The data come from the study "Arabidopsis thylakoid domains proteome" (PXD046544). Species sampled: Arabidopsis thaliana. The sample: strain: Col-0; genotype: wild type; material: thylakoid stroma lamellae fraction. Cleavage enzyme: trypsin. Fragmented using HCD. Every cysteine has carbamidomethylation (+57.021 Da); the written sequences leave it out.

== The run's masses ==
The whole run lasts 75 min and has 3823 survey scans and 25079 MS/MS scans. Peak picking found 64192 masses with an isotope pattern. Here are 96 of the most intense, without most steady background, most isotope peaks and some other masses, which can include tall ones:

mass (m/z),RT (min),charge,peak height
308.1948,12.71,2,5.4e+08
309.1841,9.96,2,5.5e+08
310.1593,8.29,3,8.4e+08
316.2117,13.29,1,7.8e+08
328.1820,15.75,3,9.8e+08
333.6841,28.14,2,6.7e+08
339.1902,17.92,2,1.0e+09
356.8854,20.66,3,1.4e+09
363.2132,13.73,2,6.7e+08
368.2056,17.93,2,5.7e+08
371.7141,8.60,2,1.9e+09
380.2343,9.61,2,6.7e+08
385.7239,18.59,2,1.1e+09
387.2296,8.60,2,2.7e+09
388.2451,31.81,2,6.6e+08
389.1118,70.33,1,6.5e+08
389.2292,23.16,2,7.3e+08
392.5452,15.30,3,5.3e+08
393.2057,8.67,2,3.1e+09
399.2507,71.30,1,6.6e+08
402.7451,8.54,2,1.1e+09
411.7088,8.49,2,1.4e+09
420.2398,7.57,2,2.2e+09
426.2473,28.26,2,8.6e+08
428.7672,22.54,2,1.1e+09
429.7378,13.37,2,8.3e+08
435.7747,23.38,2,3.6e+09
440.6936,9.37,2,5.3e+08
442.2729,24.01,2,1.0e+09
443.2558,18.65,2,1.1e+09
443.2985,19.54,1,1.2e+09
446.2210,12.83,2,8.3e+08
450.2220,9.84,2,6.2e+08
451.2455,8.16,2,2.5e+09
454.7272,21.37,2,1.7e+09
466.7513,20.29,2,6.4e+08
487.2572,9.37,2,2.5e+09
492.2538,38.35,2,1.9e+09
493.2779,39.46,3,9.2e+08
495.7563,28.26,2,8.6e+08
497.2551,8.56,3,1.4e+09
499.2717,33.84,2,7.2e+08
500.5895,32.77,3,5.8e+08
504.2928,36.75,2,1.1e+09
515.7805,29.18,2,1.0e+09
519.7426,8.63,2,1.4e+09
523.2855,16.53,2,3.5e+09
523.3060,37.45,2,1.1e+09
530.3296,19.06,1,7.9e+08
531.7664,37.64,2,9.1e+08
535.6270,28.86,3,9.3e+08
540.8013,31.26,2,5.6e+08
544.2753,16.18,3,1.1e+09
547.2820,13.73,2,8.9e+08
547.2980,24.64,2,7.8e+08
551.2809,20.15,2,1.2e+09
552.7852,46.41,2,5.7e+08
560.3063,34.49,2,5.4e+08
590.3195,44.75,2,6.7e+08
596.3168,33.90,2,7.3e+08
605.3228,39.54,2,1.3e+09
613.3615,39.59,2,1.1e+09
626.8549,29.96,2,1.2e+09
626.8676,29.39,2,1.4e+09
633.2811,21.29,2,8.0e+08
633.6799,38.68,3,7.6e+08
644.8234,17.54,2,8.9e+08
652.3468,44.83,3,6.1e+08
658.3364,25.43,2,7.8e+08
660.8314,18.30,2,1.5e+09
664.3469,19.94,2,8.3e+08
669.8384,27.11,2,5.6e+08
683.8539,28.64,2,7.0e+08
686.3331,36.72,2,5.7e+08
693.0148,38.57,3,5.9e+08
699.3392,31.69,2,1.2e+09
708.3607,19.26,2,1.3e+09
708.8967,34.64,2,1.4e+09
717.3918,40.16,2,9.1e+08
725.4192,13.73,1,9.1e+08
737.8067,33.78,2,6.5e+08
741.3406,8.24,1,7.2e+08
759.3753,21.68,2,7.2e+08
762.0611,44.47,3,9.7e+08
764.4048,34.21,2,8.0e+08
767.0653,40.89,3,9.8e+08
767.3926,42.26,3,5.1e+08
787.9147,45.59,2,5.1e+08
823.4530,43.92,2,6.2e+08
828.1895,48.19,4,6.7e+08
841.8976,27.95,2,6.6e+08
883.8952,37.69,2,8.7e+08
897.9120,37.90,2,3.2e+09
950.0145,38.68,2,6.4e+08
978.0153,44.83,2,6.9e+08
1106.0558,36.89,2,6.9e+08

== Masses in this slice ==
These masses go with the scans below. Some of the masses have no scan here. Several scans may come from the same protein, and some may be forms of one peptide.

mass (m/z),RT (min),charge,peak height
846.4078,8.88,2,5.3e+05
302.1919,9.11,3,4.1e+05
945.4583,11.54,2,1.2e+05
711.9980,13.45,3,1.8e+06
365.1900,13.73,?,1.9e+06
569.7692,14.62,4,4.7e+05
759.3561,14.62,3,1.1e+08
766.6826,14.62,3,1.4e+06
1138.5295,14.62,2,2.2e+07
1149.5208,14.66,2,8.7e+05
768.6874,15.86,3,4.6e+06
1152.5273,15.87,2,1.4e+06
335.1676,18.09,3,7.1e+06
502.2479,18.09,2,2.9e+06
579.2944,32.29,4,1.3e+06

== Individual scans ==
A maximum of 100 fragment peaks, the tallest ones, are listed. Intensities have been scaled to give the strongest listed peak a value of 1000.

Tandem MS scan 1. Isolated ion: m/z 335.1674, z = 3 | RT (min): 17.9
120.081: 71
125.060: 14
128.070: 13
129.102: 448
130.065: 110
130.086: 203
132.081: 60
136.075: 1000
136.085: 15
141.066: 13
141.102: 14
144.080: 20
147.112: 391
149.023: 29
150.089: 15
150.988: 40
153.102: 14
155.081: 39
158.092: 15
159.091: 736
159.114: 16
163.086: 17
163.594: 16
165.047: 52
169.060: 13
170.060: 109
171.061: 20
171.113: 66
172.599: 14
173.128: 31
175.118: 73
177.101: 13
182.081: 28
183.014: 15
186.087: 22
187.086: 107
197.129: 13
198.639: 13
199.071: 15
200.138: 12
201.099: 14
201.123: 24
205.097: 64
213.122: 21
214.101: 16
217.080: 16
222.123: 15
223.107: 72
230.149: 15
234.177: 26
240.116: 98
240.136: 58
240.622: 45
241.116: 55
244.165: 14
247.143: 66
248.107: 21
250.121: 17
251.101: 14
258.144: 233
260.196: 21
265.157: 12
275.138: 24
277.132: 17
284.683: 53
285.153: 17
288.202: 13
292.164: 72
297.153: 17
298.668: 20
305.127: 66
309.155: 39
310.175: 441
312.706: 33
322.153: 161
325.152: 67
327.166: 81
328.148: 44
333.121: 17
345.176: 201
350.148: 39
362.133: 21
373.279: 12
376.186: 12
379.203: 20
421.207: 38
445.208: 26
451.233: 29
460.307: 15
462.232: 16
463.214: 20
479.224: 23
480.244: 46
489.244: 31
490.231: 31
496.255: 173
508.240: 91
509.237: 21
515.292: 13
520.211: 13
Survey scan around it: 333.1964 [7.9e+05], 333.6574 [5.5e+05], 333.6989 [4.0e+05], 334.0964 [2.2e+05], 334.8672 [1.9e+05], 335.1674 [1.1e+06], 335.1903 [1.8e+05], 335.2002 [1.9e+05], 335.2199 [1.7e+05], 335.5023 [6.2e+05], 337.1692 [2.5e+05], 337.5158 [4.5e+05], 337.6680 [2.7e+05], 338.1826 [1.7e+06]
Best hit: KESYWYK (confidence 98%)
Source protein: Photosystem I reaction center subunit IV B, chloroplastic (PSAE2, Q9S714)
Identified fragments: y1-18 129.102; y1-17 130.086; Imm-Y 136.075; y1 147.112; Imm-W 159.091; internal ES-18 199.071; internal ES 217.080; internal SY-28 223.107; a2 230.149; y3-17^2 240.116; b2-18 240.136; b2-17 241.116; internal SY 251.101; b2 258.144; y2-18 292.164; y2 310.175; internal YW-28 322.153; b3-18 327.166; b3-17 328.148; b3 345.176; internal YW 350.148; y3-17 479.224; a4 480.244; b4-18 490.231; y3 496.255; b4 508.240

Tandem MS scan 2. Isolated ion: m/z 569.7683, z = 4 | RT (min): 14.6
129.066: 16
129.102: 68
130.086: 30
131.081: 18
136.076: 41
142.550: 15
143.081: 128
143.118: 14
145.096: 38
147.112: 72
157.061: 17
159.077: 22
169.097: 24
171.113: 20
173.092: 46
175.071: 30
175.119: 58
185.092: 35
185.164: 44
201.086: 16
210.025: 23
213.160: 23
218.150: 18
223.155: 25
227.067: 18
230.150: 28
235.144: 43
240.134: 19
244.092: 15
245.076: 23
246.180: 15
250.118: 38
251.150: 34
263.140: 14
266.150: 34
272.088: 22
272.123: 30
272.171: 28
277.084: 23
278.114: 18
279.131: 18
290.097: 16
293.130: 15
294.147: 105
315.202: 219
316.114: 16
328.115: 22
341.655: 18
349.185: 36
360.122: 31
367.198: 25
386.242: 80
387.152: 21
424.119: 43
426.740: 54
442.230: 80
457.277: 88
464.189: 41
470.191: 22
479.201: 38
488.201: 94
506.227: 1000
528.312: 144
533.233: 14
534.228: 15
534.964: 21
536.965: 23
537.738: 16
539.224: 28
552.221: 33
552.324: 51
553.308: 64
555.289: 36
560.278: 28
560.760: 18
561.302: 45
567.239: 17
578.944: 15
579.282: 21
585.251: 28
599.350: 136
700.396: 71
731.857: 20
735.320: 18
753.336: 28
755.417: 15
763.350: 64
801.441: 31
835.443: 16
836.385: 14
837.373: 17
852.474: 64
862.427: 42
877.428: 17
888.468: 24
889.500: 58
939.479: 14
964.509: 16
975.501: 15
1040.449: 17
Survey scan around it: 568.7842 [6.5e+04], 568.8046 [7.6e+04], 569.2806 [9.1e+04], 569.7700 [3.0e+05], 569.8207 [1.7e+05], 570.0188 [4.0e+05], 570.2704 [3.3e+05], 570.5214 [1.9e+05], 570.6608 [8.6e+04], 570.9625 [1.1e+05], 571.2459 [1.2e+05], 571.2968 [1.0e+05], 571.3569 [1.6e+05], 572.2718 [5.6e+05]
Best hit: AAEDTPPATASSDSSSTTAAAAPAK (confidence 99%)
Source protein: Photosystem I reaction center subunit IV B, chloroplastic (PSAE2, Q9S714)
Identified fragments: y1-18 129.102; y1-17 130.086; b2 143.081; y1 147.112; y2 218.150; internal AAP 240.134; internal PPA 266.150; internal SSD-18 272.088; b3 272.123; internal SSD 290.097; y3 315.202; internal AED 316.114; internal TPPA 367.198; y4 386.242; b4 387.152; y5 457.277; b5-18 470.191; b5 488.201; y6 528.312; b6-18 567.239; b6 585.251; y7 599.350; y8 700.396; b8-18 735.320; b8 753.336; y9 801.441; b9-18 836.385; y10 888.468; y11 975.501

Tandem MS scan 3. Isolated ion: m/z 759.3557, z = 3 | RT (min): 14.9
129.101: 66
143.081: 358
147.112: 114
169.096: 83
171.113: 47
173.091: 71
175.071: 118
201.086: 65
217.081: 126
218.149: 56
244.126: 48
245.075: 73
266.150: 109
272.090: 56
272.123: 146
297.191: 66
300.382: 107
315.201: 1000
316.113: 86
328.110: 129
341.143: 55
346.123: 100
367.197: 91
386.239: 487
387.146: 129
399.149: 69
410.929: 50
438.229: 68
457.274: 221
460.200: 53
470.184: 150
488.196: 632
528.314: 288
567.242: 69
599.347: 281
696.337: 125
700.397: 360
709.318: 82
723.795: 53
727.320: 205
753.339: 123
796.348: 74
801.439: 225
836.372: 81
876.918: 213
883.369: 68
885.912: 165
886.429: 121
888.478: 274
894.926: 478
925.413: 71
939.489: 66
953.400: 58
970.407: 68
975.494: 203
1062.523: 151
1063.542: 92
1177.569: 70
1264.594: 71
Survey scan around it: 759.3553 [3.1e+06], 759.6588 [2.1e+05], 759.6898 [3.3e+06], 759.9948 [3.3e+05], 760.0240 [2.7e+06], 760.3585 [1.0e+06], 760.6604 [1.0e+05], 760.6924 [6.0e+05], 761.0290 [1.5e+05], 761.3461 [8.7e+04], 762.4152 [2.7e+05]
The same neutral mass as scan 2, in a different charge state and at about the same time. Shared peaks include scan 2's y4, y5, y6, y7, y8, y9, y10 and y11.
Best hit: AAEDTPPATASSDSSSTTAAAAPAK (confidence 99%)
Source protein: Photosystem I reaction center subunit IV B, chloroplastic (PSAE2, Q9S714)
Identified fragments: y1-18 129.101; b2 143.081; y1 147.112; internal PA 169.096; internal AT 173.091; internal SS 175.071; internal AE 201.086; internal DT 217.081; y2 218.149; a3 244.126; internal ED 245.075; internal PPA 266.150; b3 272.123; y3-18 297.191; y3 315.201; internal AED 316.113; internal EDT-18 328.110; internal EDT 346.123; internal TPPA 367.197; y4 386.239; b4 387.146; y5 457.274; a5 460.200; b5-18 470.184; b5 488.196; y6 528.314; b6-18 567.242; y7 599.347; y8 700.397; b8 753.339; y9 801.439; b9-18 836.372; y20-18^2 885.912; y20-17^2 886.429; y10 888.478; y20^2 894.926; b10 925.413; y11 975.494; y12 1062.523; y13 1177.569; y14 1264.594

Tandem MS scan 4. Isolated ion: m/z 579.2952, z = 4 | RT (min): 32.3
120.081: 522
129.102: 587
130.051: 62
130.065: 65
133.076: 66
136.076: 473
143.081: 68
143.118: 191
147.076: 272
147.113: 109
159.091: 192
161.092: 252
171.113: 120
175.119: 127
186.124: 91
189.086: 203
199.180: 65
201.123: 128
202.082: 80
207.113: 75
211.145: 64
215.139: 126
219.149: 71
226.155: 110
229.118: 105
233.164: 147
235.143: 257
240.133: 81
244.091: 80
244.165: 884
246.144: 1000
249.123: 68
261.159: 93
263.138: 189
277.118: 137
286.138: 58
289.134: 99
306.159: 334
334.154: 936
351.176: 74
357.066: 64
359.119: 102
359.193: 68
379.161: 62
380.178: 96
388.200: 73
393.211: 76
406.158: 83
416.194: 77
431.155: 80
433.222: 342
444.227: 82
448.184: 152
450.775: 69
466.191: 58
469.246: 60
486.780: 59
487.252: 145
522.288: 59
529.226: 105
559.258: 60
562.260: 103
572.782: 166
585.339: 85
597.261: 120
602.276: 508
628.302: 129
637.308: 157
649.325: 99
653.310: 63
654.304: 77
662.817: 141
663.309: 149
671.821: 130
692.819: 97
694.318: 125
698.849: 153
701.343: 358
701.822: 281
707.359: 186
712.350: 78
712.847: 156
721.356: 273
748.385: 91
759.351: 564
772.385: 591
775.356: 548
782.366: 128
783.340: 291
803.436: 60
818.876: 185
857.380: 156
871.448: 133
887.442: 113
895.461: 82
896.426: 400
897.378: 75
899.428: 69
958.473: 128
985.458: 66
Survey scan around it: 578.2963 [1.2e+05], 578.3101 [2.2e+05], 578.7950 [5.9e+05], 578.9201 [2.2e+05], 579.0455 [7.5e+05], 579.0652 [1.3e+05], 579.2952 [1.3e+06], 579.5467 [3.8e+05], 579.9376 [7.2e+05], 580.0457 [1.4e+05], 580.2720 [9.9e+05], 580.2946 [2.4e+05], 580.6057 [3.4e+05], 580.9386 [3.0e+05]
Best hit: KESYWYKNVGSVVAVDQDPK via the M+2 peak (confidence 99%)
Source protein: Photosystem I reaction center subunit IV B, chloroplastic (PSAE2, Q9S714)
Identified fragments: y1-18 129.102; Imm-Y 136.076; y1 147.113; Imm-W 159.091; y2-18 226.155; b2-18 240.133; y2 244.165; internal AVD 286.138; y6^2 351.176; internal DQD 359.119; y3 359.193; y4 487.252; y5 602.276; b10^2 628.302; b11-18^2 662.817; b11-17^2 663.309; b11^2 671.821; b5 694.318; y6 701.343; b12-18^2 712.350; b12-17^2 712.847; b12^2 721.356; y7 772.385; b6 857.380; y8 871.448

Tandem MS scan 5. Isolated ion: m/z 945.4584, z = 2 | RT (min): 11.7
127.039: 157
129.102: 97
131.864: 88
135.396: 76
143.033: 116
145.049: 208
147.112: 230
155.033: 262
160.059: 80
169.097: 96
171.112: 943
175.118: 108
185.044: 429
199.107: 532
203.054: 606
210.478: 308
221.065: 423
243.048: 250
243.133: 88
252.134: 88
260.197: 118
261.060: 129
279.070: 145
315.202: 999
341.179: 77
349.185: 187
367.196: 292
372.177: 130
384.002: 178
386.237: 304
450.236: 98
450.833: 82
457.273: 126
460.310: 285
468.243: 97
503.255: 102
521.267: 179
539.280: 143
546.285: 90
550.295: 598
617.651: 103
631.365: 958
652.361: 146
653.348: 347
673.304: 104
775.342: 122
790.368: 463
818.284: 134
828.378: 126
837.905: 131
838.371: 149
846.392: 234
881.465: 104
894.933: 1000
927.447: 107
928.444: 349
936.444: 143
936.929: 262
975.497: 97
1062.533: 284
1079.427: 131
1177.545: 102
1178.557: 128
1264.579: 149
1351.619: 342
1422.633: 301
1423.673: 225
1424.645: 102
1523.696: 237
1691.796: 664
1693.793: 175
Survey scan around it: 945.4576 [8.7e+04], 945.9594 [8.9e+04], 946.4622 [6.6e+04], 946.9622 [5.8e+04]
Relative to scan 2, this peptide measures about 386.14 Da lighter. Shared peaks include that scan's y1, y3, y4, y5 and y11. Shifted by that mass: scan 2's b6 to 199.107 (b2 here), b8 to 367.196 (b4 here).
Best hit: TPPATASSDSSSTTAAAAPAK (confidence 99%)
Source protein: Photosystem I reaction center subunit IV B, chloroplastic (PSAE2, Q9S714)
Identified fragments: y1-18 129.102; y1 147.112; internal PA 169.097; a2 171.112; b2 199.107; y3 315.202; internal PATA 341.179; b4-18 349.185; b4 367.196; y4 386.237; b5-18 450.236; y5 457.273; b5 468.243; b6-18 521.267; b6 539.280; b9 828.378; y19^2 846.392; y20^2 894.933; parent-18^2 936.444; parent-17^2 936.929; y11 975.497; y12 1062.533; y13 1177.545; y13+i 1178.557; y14 1264.579; y15 1351.619; y17 1523.696; y19 1691.796

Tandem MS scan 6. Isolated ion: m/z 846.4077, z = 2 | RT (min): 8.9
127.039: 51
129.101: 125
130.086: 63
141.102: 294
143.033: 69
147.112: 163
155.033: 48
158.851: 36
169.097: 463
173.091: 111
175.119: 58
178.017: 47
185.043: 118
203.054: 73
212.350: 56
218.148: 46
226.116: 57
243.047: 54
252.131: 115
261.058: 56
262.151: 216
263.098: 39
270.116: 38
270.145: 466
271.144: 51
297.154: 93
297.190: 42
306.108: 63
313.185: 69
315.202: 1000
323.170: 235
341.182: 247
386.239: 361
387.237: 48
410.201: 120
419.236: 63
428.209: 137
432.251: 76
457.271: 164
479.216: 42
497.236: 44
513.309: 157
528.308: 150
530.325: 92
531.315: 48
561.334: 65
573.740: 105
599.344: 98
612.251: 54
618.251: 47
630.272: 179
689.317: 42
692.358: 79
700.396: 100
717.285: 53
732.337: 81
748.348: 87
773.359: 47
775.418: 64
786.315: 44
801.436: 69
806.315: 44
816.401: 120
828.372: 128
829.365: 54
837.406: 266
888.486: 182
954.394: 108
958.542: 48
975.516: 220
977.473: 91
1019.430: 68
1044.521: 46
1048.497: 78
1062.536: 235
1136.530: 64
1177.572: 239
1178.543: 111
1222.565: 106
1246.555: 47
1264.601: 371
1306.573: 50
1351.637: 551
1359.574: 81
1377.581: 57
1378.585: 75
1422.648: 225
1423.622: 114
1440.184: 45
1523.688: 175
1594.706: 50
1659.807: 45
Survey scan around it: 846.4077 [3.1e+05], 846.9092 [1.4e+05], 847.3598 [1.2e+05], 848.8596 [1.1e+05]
Relative to scan 5, this peptide measures about 198.10 Da lighter. Recurring here: scan 5's y1, y3, y4, y5, y11, y12, y14 and y15. Moved by the same mass: that scan's b4 to 169.097 (b2 here), b5 to 270.145 (b3 here), b6 to 341.182 (b4 here), b9 to 630.272 (b7 here).
Best hit: PATASSDSSSTTAAAAPAK (confidence 99%)
Source protein: Photosystem I reaction center subunit IV B, chloroplastic (PSAE2, Q9S714)
Identified fragments: y1-18 129.101; y1-17 130.086; a2 141.102; y1 147.112; b2 169.097; internal AT 173.091; y2 218.148; b3-18 252.131; b3 270.145; y3-18 297.190; a4 313.185; y3 315.202; b4-18 323.170; b4 341.182; y4 386.239; b5-18 410.201; b5 428.209; y5 457.271; b6-18 497.236; y6 528.308; y7 599.344; b7-18 612.251; b7 630.272; y8 700.396; b9-18 786.315; y9 801.436; parent-18^2 837.406; y10 888.486; y11 975.516; y12-18 1044.521; y12 1062.536; y13 1177.572; y14 1264.601; b15 1306.573; y15 1351.637; y16 1422.648

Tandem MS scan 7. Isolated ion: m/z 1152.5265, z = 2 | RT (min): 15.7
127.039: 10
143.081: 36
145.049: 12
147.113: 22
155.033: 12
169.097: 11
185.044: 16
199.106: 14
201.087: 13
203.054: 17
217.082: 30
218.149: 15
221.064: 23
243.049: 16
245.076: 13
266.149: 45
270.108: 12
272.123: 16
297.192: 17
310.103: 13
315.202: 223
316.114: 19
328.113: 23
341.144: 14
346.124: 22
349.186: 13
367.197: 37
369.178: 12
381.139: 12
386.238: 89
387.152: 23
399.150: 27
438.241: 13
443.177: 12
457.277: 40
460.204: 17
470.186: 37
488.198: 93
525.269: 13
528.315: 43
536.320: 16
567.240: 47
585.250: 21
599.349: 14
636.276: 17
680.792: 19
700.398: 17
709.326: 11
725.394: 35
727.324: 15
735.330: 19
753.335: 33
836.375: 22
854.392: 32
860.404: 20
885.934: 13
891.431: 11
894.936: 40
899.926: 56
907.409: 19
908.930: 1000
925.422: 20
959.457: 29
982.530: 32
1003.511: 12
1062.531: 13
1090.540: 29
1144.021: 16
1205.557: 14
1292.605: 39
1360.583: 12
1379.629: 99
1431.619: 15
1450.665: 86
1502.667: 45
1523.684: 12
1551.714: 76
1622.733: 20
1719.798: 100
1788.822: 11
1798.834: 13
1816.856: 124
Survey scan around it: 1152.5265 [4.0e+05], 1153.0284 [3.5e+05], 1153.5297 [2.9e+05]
Best hit: AAEDTPPATASSDSS(+27.99)STTAAAAPAK (confidence 35%); alternatively AAEDTPPATASSDSSS(+27.99)TTAAAAPAK (confidence 35%); alternatively AAEDTPPATASSDSSST(+27.99)TAAAAPAK (confidence 15%)
The fragments leave the site open.
Source protein: Photosystem I reaction center subunit IV B, chloroplastic (PSAE2, Q9S714)
Identified fragments under the best match: b2 143.081; y1 147.113; internal PA 169.097; internal TP 199.106; internal AE 201.087; internal DT 217.082; y2 218.149; internal ED 245.076; internal PPA 266.149; b3 272.123; y3-18 297.192; y3 315.202; internal AED 316.114; internal EDT-18 328.113; internal EDT 346.124; internal TPPA 367.197; y4 386.238; b4 387.152; internal EDTP 443.177; y5 457.277; a5 460.204; b5-18 470.186; b5 488.198; internal PPATAS 525.269; y6 528.315; b6-18 567.240; b6 585.250; y7 599.349; y8 700.398; b8-18 735.330; b8 753.335; b9-18 836.375; b9 854.392; y19^2 860.404; y20-18^2 899.926; b10-18 907.409; y20^2 908.930; b10 925.422; y21^2 959.457; y11 1003.511; y12 1090.540; parent-17^2 1144.021; y13 1205.557; y14 1292.605; y15 1379.629; y16 1450.665; y17 1551.714; y18 1622.733; y19 1719.798; y20-18 1798.834; y20 1816.856

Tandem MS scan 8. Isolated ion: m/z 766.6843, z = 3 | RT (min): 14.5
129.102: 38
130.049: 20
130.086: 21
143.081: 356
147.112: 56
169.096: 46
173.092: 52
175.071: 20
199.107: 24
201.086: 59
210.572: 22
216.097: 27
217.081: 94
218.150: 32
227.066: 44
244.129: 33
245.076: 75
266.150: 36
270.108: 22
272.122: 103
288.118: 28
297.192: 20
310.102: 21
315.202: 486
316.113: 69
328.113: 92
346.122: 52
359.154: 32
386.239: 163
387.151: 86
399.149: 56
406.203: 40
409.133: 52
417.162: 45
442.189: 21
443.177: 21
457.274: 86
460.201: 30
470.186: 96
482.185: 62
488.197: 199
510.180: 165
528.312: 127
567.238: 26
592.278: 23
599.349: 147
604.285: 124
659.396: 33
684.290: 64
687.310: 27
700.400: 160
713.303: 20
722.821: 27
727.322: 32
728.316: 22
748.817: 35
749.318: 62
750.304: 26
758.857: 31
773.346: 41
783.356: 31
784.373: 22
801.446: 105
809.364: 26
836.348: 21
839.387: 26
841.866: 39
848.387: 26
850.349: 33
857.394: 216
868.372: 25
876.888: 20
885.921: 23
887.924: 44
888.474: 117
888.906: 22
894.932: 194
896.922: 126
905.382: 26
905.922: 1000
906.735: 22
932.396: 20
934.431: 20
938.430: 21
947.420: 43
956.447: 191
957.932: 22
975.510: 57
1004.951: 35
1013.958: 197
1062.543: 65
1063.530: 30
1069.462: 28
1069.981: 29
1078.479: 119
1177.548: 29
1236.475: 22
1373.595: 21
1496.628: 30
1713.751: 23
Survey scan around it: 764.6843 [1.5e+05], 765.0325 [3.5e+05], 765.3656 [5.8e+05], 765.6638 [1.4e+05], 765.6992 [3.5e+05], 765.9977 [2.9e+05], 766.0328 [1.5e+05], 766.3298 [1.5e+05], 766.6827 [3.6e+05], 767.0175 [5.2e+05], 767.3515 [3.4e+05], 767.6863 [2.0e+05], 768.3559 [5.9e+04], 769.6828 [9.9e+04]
Compared with scan 3, the neutral mass is about 21.99 Da heavier. The peaks in common include that scan's y5, y6, y7, y8, y9, y10, y11 and y12. Moved by the same mass, divided by the ion's charge: scan 3's y20^2 to 905.922.
Best hit: AAEDTPPATASSDSSSTTAAAAPAK, carrying a sodium ion in place of a proton (+21.982 Da) at an undetermined site (confidence 90%)
Source protein: Photosystem I reaction center subunit IV B, chloroplastic (PSAE2, Q9S714)
Identified fragments: y1-18 129.102; y1-17 130.086; b2 143.081; y1 147.112; internal PA 169.096; internal AT 173.092; internal SS 175.071; internal TP 199.107; internal AE 201.086; internal DT 217.081; y2 218.150; internal ED-18 227.066; a3 244.129; internal ED 245.076; internal PPA 266.150; b3 272.122; y3-18 297.192; y3 315.202; internal AED 316.113; internal EDT-18 328.113; internal EDT 346.122; a4 359.154; y4 386.239; b4 387.151; internal AEDT 417.162; internal EDTP 443.177; y5 457.274; a5 460.201; b5-18 470.186; b5 488.197; y6 528.312; b6-18 567.238; y7 599.349; y15^2 687.310; y8 700.400; y16^2 722.821; y17^2 773.346; y9 801.446; y19-18^2 848.387; y19^2 857.394; y10 888.474; y20-18^2 896.922; y20^2 905.922; y21^2 956.447; y11 975.510; y22-18^2 1004.951; y22^2 1013.958; y12 1062.543; y23^2 1078.479

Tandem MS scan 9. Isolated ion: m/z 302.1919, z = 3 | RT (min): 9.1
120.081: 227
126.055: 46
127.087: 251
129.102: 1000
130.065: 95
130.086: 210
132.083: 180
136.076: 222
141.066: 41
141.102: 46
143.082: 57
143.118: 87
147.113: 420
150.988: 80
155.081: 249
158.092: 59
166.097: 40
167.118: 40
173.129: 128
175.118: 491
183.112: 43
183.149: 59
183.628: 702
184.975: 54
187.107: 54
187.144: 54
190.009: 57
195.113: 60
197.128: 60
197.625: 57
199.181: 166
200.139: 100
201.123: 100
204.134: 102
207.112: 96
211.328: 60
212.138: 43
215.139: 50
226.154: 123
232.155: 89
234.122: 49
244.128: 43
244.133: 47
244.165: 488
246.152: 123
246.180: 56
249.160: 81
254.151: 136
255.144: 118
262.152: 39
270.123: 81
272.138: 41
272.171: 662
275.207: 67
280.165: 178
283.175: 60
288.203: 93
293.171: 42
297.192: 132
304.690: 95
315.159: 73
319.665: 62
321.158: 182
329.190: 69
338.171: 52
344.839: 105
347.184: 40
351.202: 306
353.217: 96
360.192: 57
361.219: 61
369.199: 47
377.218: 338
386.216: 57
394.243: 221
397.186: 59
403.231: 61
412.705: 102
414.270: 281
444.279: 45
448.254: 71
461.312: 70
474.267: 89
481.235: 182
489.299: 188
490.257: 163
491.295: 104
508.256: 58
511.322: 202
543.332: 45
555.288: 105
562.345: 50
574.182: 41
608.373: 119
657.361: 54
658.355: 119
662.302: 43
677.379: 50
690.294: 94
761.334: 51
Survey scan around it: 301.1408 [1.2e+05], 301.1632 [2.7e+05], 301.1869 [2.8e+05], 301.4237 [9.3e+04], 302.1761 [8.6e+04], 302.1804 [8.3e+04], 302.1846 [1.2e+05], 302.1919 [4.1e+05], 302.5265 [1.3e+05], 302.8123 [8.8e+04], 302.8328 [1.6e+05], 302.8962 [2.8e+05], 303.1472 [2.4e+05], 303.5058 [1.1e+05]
Best hit: AKPPPIGPK (confidence 99%)
Source protein: Photosystem I reaction center subunit IV B, chloroplastic (PSAE2, Q9S714)
Identified fragments: y1-18 129.102; y1-17 130.086; y1 147.113; b2-17 183.112; b4^2 197.625; b2 200.139; y2-18 226.154; y2 244.165; b5^2 246.152; b3-17 280.165; y3-18 283.175; b3 297.192; y6^2 304.690; y7^2 353.217; b4-17 377.218; b4 394.243; y4 414.270; b5-17 474.267; b5 491.295; y5 511.322; y6 608.373

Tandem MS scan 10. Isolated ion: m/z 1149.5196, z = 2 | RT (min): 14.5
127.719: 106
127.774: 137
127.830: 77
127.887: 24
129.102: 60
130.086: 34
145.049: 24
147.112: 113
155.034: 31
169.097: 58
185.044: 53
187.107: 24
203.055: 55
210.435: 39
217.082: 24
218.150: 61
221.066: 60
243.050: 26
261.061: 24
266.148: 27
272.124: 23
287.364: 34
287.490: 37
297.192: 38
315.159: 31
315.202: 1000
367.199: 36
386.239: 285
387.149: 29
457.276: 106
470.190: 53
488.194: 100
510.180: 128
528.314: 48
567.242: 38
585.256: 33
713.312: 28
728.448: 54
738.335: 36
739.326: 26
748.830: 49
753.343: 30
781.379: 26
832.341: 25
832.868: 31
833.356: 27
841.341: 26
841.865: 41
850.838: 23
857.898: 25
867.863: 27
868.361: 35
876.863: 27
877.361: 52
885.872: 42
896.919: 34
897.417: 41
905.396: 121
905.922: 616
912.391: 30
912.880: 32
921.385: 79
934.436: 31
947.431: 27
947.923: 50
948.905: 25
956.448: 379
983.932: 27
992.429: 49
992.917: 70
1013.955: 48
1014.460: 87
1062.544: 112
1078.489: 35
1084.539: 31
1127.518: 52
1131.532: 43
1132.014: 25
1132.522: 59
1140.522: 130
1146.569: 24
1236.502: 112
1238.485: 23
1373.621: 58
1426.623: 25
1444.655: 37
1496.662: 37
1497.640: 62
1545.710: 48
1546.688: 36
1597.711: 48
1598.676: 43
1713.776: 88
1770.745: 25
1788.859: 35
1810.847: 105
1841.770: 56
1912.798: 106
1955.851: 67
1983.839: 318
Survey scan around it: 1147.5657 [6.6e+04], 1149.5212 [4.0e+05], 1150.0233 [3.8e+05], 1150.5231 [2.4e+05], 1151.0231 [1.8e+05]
The same neutral mass as scan 8, at another charge and at about the same time. Shared peaks include that scan's y4, y5, y6, y12, y20^2, y21^2, y22^2 and y23^2.
Best hit: AAEDTPPATASSDSSSTTAAAAPAK with a sodium ion in place of a proton (+21.982 Da) (unlocalised) (confidence 90%)
Source protein: Photosystem I reaction center subunit IV B, chloroplastic (PSAE2, Q9S714)
Identified fragments: y1-18 129.102; y1-17 130.086; y1 147.112; internal PA 169.097; internal DT 217.082; y2 218.150; internal PPA 266.148; b3 272.124; y3-18 297.192; y3 315.202; internal TPPA 367.199; y4 386.239; b4 387.149; y5 457.276; b5-18 470.190; b5 488.194; y6 528.314; b6-18 567.242; b6 585.256; b8 753.343; y20-18^2 896.919; y20-17^2 897.417; y20^2 905.922; y21-18^2 947.431; y21-17^2 947.923; y21^2 956.448; y22^2 1013.955; y22^2+i 1014.460; y12 1062.544; y23^2 1078.489; parent-18^2 1140.522; b13 1236.502; y15 1373.621; y16-18 1426.623; y16 1444.655; y17 1545.710; y19 1713.776; b19 1770.745; y20 1810.847; b20 1841.770; b21 1912.798; a22 1955.851; b22 1983.839

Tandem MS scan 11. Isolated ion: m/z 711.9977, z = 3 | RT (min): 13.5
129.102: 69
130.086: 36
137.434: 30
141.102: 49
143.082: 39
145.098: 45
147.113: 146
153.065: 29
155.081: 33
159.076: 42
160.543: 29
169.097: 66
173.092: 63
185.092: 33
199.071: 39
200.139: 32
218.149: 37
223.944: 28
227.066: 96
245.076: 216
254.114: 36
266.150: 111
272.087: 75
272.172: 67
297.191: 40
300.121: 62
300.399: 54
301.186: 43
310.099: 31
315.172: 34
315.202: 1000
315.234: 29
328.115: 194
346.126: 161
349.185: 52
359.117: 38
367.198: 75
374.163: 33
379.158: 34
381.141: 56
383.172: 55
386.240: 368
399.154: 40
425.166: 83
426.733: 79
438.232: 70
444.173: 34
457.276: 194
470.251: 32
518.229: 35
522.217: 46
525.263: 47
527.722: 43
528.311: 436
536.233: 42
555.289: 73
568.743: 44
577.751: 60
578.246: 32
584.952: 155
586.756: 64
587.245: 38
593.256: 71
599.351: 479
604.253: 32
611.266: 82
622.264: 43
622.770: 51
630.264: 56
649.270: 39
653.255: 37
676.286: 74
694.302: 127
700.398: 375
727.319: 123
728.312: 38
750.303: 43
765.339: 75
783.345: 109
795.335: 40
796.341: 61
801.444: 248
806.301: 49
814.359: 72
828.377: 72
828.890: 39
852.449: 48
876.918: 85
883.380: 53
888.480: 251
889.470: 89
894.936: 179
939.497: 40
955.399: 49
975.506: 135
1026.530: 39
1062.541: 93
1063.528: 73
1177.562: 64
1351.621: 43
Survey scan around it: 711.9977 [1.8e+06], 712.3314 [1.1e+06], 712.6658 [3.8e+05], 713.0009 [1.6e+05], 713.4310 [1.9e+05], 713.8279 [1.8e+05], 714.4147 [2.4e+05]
Relative to scan 2, this peptide measures about 142.07 Da lighter. Shared peaks include scan 2's y4, y5, y6, y7, y8, y9, y10 and y11. Moved by the same mass: that scan's b4 to 245.076 (b2 here), b5 to 346.126 (b3 here), b8 to 611.266 (b6 here).
Best hit: EDTPPATASSDSSSTTAAAAPAK (confidence 99%)
Source protein: Photosystem I reaction center subunit IV B, chloroplastic (PSAE2, Q9S714)
Identified fragments: y1-18 129.102; y1-17 130.086; internal PA-28 141.102; internal AA 143.082; internal AT-28 145.098; y1 147.113; internal AT-18 155.081; internal AS 159.076; internal PA 169.097; internal AT 173.092; y2-18 200.139; y2 218.149; b2-18 227.066; b2 245.076; internal PPA 266.150; y3-18 297.191; y3 315.202; b3-18 328.115; b3 346.126; internal TPPA 367.198; y4 386.240; b4-18 425.166; internal PPATA 438.232; y5 457.276; b5-18 522.217; internal PPATAS 525.263; y6 528.311; b6-18 593.256; y7 599.351; b6 611.266; b7-18 694.302; y8 700.398; b8-18 765.339; b8 783.345; y9 801.444; y10 888.480; y20^2 894.936; y11 975.506; y12 1062.541; y13 1177.562; y15 1351.621

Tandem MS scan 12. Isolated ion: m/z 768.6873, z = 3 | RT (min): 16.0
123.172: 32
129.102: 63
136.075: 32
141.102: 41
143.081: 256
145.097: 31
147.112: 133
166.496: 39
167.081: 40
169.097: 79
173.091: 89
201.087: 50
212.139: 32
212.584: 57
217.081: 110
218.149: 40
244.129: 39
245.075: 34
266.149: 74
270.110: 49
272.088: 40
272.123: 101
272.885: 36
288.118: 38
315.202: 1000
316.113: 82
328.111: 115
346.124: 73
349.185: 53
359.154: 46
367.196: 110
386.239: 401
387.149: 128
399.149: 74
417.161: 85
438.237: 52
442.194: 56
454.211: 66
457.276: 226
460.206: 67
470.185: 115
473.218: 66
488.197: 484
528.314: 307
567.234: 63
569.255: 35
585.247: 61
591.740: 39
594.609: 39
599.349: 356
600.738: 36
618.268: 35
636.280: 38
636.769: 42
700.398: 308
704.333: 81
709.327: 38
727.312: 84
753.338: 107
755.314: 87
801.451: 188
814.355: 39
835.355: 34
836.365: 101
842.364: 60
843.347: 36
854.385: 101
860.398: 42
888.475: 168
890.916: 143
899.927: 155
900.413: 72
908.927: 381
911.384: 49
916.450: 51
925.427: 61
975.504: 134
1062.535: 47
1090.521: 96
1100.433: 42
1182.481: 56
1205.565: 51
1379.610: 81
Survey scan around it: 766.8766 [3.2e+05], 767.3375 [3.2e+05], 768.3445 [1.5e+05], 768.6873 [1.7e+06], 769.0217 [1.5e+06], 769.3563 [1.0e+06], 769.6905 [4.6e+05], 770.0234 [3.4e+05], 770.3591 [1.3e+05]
Relative to scan 3, the neutral mass is about 27.99 Da heavier. The peaks in common include that scan's y4, y5, y6, y7, y8, y9, y10 and y11. Moved by the same mass, divided by the ion's charge: that scan's y13 to 1205.565, y20^2 to 908.927.
Best hit: AAEDTPPATASSDS(+27.99)SSTTAAAAPAK (confidence 55%); alternatively AAEDTPPATAS(+27.99)SDSSSTTAAAAPAK (confidence 15%); alternatively AAEDTPPATASS(+27.99)DSSSTTAAAAPAK (confidence 15%)
The fragments leave the site open.
Source protein: Photosystem I reaction center subunit IV B, chloroplastic (PSAE2, Q9S714)
Identified fragments under the best match: y1-18 129.102; internal PA-28 141.102; b2 143.081; internal AT-28 145.097; y1 147.112; internal PA 169.097; internal AT 173.091; internal AE 201.087; internal DT 217.081; y2 218.149; a3 244.129; internal ED 245.075; internal PPA 266.149; b3 272.123; y3 315.202; internal AED 316.113; internal EDT-18 328.111; internal EDT 346.124; a4 359.154; internal TPPA 367.196; y4 386.239; b4 387.149; internal AEDT 417.161; y5 457.276; b5-18 470.185; b5 488.197; y6 528.314; b6-18 567.234; b6 585.247; y7 599.349; y8 700.398; b8 753.338; y9 801.451; b9 854.385; y19^2 860.398; y10 888.475; y20-18^2 899.927; y20-17^2 900.413; y20^2 908.927; b10 925.427; y11 975.504; y13 1205.565; y15 1379.610

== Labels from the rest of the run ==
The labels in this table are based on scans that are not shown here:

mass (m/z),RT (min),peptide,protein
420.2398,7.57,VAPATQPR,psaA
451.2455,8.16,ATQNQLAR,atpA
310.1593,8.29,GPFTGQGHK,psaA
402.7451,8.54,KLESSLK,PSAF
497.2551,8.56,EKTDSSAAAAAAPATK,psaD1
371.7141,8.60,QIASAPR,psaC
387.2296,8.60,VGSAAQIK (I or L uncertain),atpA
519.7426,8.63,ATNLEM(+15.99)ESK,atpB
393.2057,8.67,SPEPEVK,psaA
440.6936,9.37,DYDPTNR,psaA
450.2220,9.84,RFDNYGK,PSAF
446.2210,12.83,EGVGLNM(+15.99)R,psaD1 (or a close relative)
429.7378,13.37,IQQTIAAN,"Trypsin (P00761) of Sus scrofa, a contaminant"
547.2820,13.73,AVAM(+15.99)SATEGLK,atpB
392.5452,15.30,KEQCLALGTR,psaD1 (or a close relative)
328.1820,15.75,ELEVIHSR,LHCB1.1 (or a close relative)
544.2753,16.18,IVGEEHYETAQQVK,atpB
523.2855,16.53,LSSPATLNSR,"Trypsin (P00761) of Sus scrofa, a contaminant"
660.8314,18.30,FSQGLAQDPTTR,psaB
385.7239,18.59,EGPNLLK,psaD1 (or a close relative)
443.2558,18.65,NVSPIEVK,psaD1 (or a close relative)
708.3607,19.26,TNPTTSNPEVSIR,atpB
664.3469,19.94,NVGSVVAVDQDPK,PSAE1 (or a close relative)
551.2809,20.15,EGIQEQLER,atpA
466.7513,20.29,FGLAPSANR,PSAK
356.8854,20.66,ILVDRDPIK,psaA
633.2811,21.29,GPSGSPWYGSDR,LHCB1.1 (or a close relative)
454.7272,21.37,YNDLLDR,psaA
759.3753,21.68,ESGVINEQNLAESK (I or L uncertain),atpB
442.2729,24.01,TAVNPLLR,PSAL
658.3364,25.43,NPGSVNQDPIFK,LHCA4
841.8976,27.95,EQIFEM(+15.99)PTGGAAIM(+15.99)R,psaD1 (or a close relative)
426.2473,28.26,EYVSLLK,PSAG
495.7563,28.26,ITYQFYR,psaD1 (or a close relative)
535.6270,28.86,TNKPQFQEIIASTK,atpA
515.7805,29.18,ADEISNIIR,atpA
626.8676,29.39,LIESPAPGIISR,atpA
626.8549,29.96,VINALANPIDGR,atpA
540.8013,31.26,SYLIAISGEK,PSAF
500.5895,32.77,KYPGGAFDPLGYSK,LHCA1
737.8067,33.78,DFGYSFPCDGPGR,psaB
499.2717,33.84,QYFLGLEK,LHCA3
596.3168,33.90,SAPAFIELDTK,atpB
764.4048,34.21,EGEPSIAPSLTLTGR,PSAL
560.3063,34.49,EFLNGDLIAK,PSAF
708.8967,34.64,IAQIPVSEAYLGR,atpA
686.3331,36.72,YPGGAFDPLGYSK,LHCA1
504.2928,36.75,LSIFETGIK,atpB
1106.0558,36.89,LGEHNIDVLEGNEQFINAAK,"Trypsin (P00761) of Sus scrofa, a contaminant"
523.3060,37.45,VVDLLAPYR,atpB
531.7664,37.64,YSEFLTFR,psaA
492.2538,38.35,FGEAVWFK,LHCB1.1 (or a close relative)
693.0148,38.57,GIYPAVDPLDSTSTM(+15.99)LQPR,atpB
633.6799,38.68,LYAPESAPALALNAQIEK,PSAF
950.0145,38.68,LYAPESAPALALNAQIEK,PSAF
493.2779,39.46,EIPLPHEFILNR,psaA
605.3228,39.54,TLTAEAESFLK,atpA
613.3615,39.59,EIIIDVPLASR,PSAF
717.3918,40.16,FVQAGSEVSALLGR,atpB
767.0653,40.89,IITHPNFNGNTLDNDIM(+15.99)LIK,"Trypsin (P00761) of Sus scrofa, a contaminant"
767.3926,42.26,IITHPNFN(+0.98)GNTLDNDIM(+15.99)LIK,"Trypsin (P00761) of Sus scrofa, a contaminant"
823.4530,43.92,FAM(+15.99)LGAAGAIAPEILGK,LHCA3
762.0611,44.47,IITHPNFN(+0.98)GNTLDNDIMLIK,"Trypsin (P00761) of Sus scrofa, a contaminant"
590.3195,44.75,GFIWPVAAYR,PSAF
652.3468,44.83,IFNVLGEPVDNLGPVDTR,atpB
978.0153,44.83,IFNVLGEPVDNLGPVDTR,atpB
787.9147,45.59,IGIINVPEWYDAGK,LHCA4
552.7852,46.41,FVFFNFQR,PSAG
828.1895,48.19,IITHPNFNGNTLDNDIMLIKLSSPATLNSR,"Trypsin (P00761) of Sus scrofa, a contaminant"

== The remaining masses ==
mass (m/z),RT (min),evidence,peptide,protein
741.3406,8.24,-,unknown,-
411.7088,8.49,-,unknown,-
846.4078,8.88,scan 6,PATASSDSSSTTAAAAPAK,PSAE2
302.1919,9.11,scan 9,AKPPPIGPK,PSAE2
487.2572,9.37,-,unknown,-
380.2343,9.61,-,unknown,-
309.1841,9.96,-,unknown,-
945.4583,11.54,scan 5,TPPATASSDSSSTTAAAAPAK,PSAE2
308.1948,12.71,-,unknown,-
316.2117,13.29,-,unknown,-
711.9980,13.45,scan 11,EDTPPATASSDSSSTTAAAAPAK,PSAE2
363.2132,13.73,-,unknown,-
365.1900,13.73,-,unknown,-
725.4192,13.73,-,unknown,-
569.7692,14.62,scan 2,AAEDTPPATASSDSSSTTAAAAPAK,PSAE2
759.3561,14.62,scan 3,AAEDTPPATASSDSSSTTAAAAPAK,PSAE2
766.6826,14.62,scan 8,AAEDTPPATASSDSSSTTAAAAPAK with a sodium ion in place of a proton (+21.982 Da); the site is not settled,PSAE2
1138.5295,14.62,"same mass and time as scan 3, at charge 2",AAEDTPPATASSDSSSTTAAAAPAK,PSAE2
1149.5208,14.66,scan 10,AAEDTPPATASSDSSSTTAAAAPAK + a sodium ion in place of a proton (+21.982 Da) (site open),PSAE2
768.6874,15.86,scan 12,AAEDTPPATASSDS(+27.99)SSTTAAAAPAK (site uncertain),PSAE2
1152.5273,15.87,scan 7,AAEDTPPATASSDSS(+27.99)STTAAAAPAK (site uncertain),PSAE2
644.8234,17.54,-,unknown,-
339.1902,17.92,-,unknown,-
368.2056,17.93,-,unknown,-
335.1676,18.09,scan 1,KESYWYK,PSAE2
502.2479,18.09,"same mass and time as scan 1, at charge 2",KESYWYK,PSAE2
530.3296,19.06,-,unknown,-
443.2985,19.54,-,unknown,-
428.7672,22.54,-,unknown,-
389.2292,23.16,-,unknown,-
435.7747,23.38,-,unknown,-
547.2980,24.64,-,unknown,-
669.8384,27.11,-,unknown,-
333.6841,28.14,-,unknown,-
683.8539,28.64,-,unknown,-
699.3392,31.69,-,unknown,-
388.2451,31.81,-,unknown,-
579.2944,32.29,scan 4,KESYWYKNVGSVVAVDQDPK via the M+2 peak,PSAE2
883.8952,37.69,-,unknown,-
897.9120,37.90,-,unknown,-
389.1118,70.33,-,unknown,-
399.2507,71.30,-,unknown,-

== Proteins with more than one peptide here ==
- Scans 1, 2, 3, 4, 5, 6, 7, 8, 9, 10, 11 and 12: 7 peptides of Photosystem I reaction center subunit IV B, chloroplastic (PSAE2, Q9S714). These scans cover residues 47-71, 77-85 and 95-114 of its 145 residues.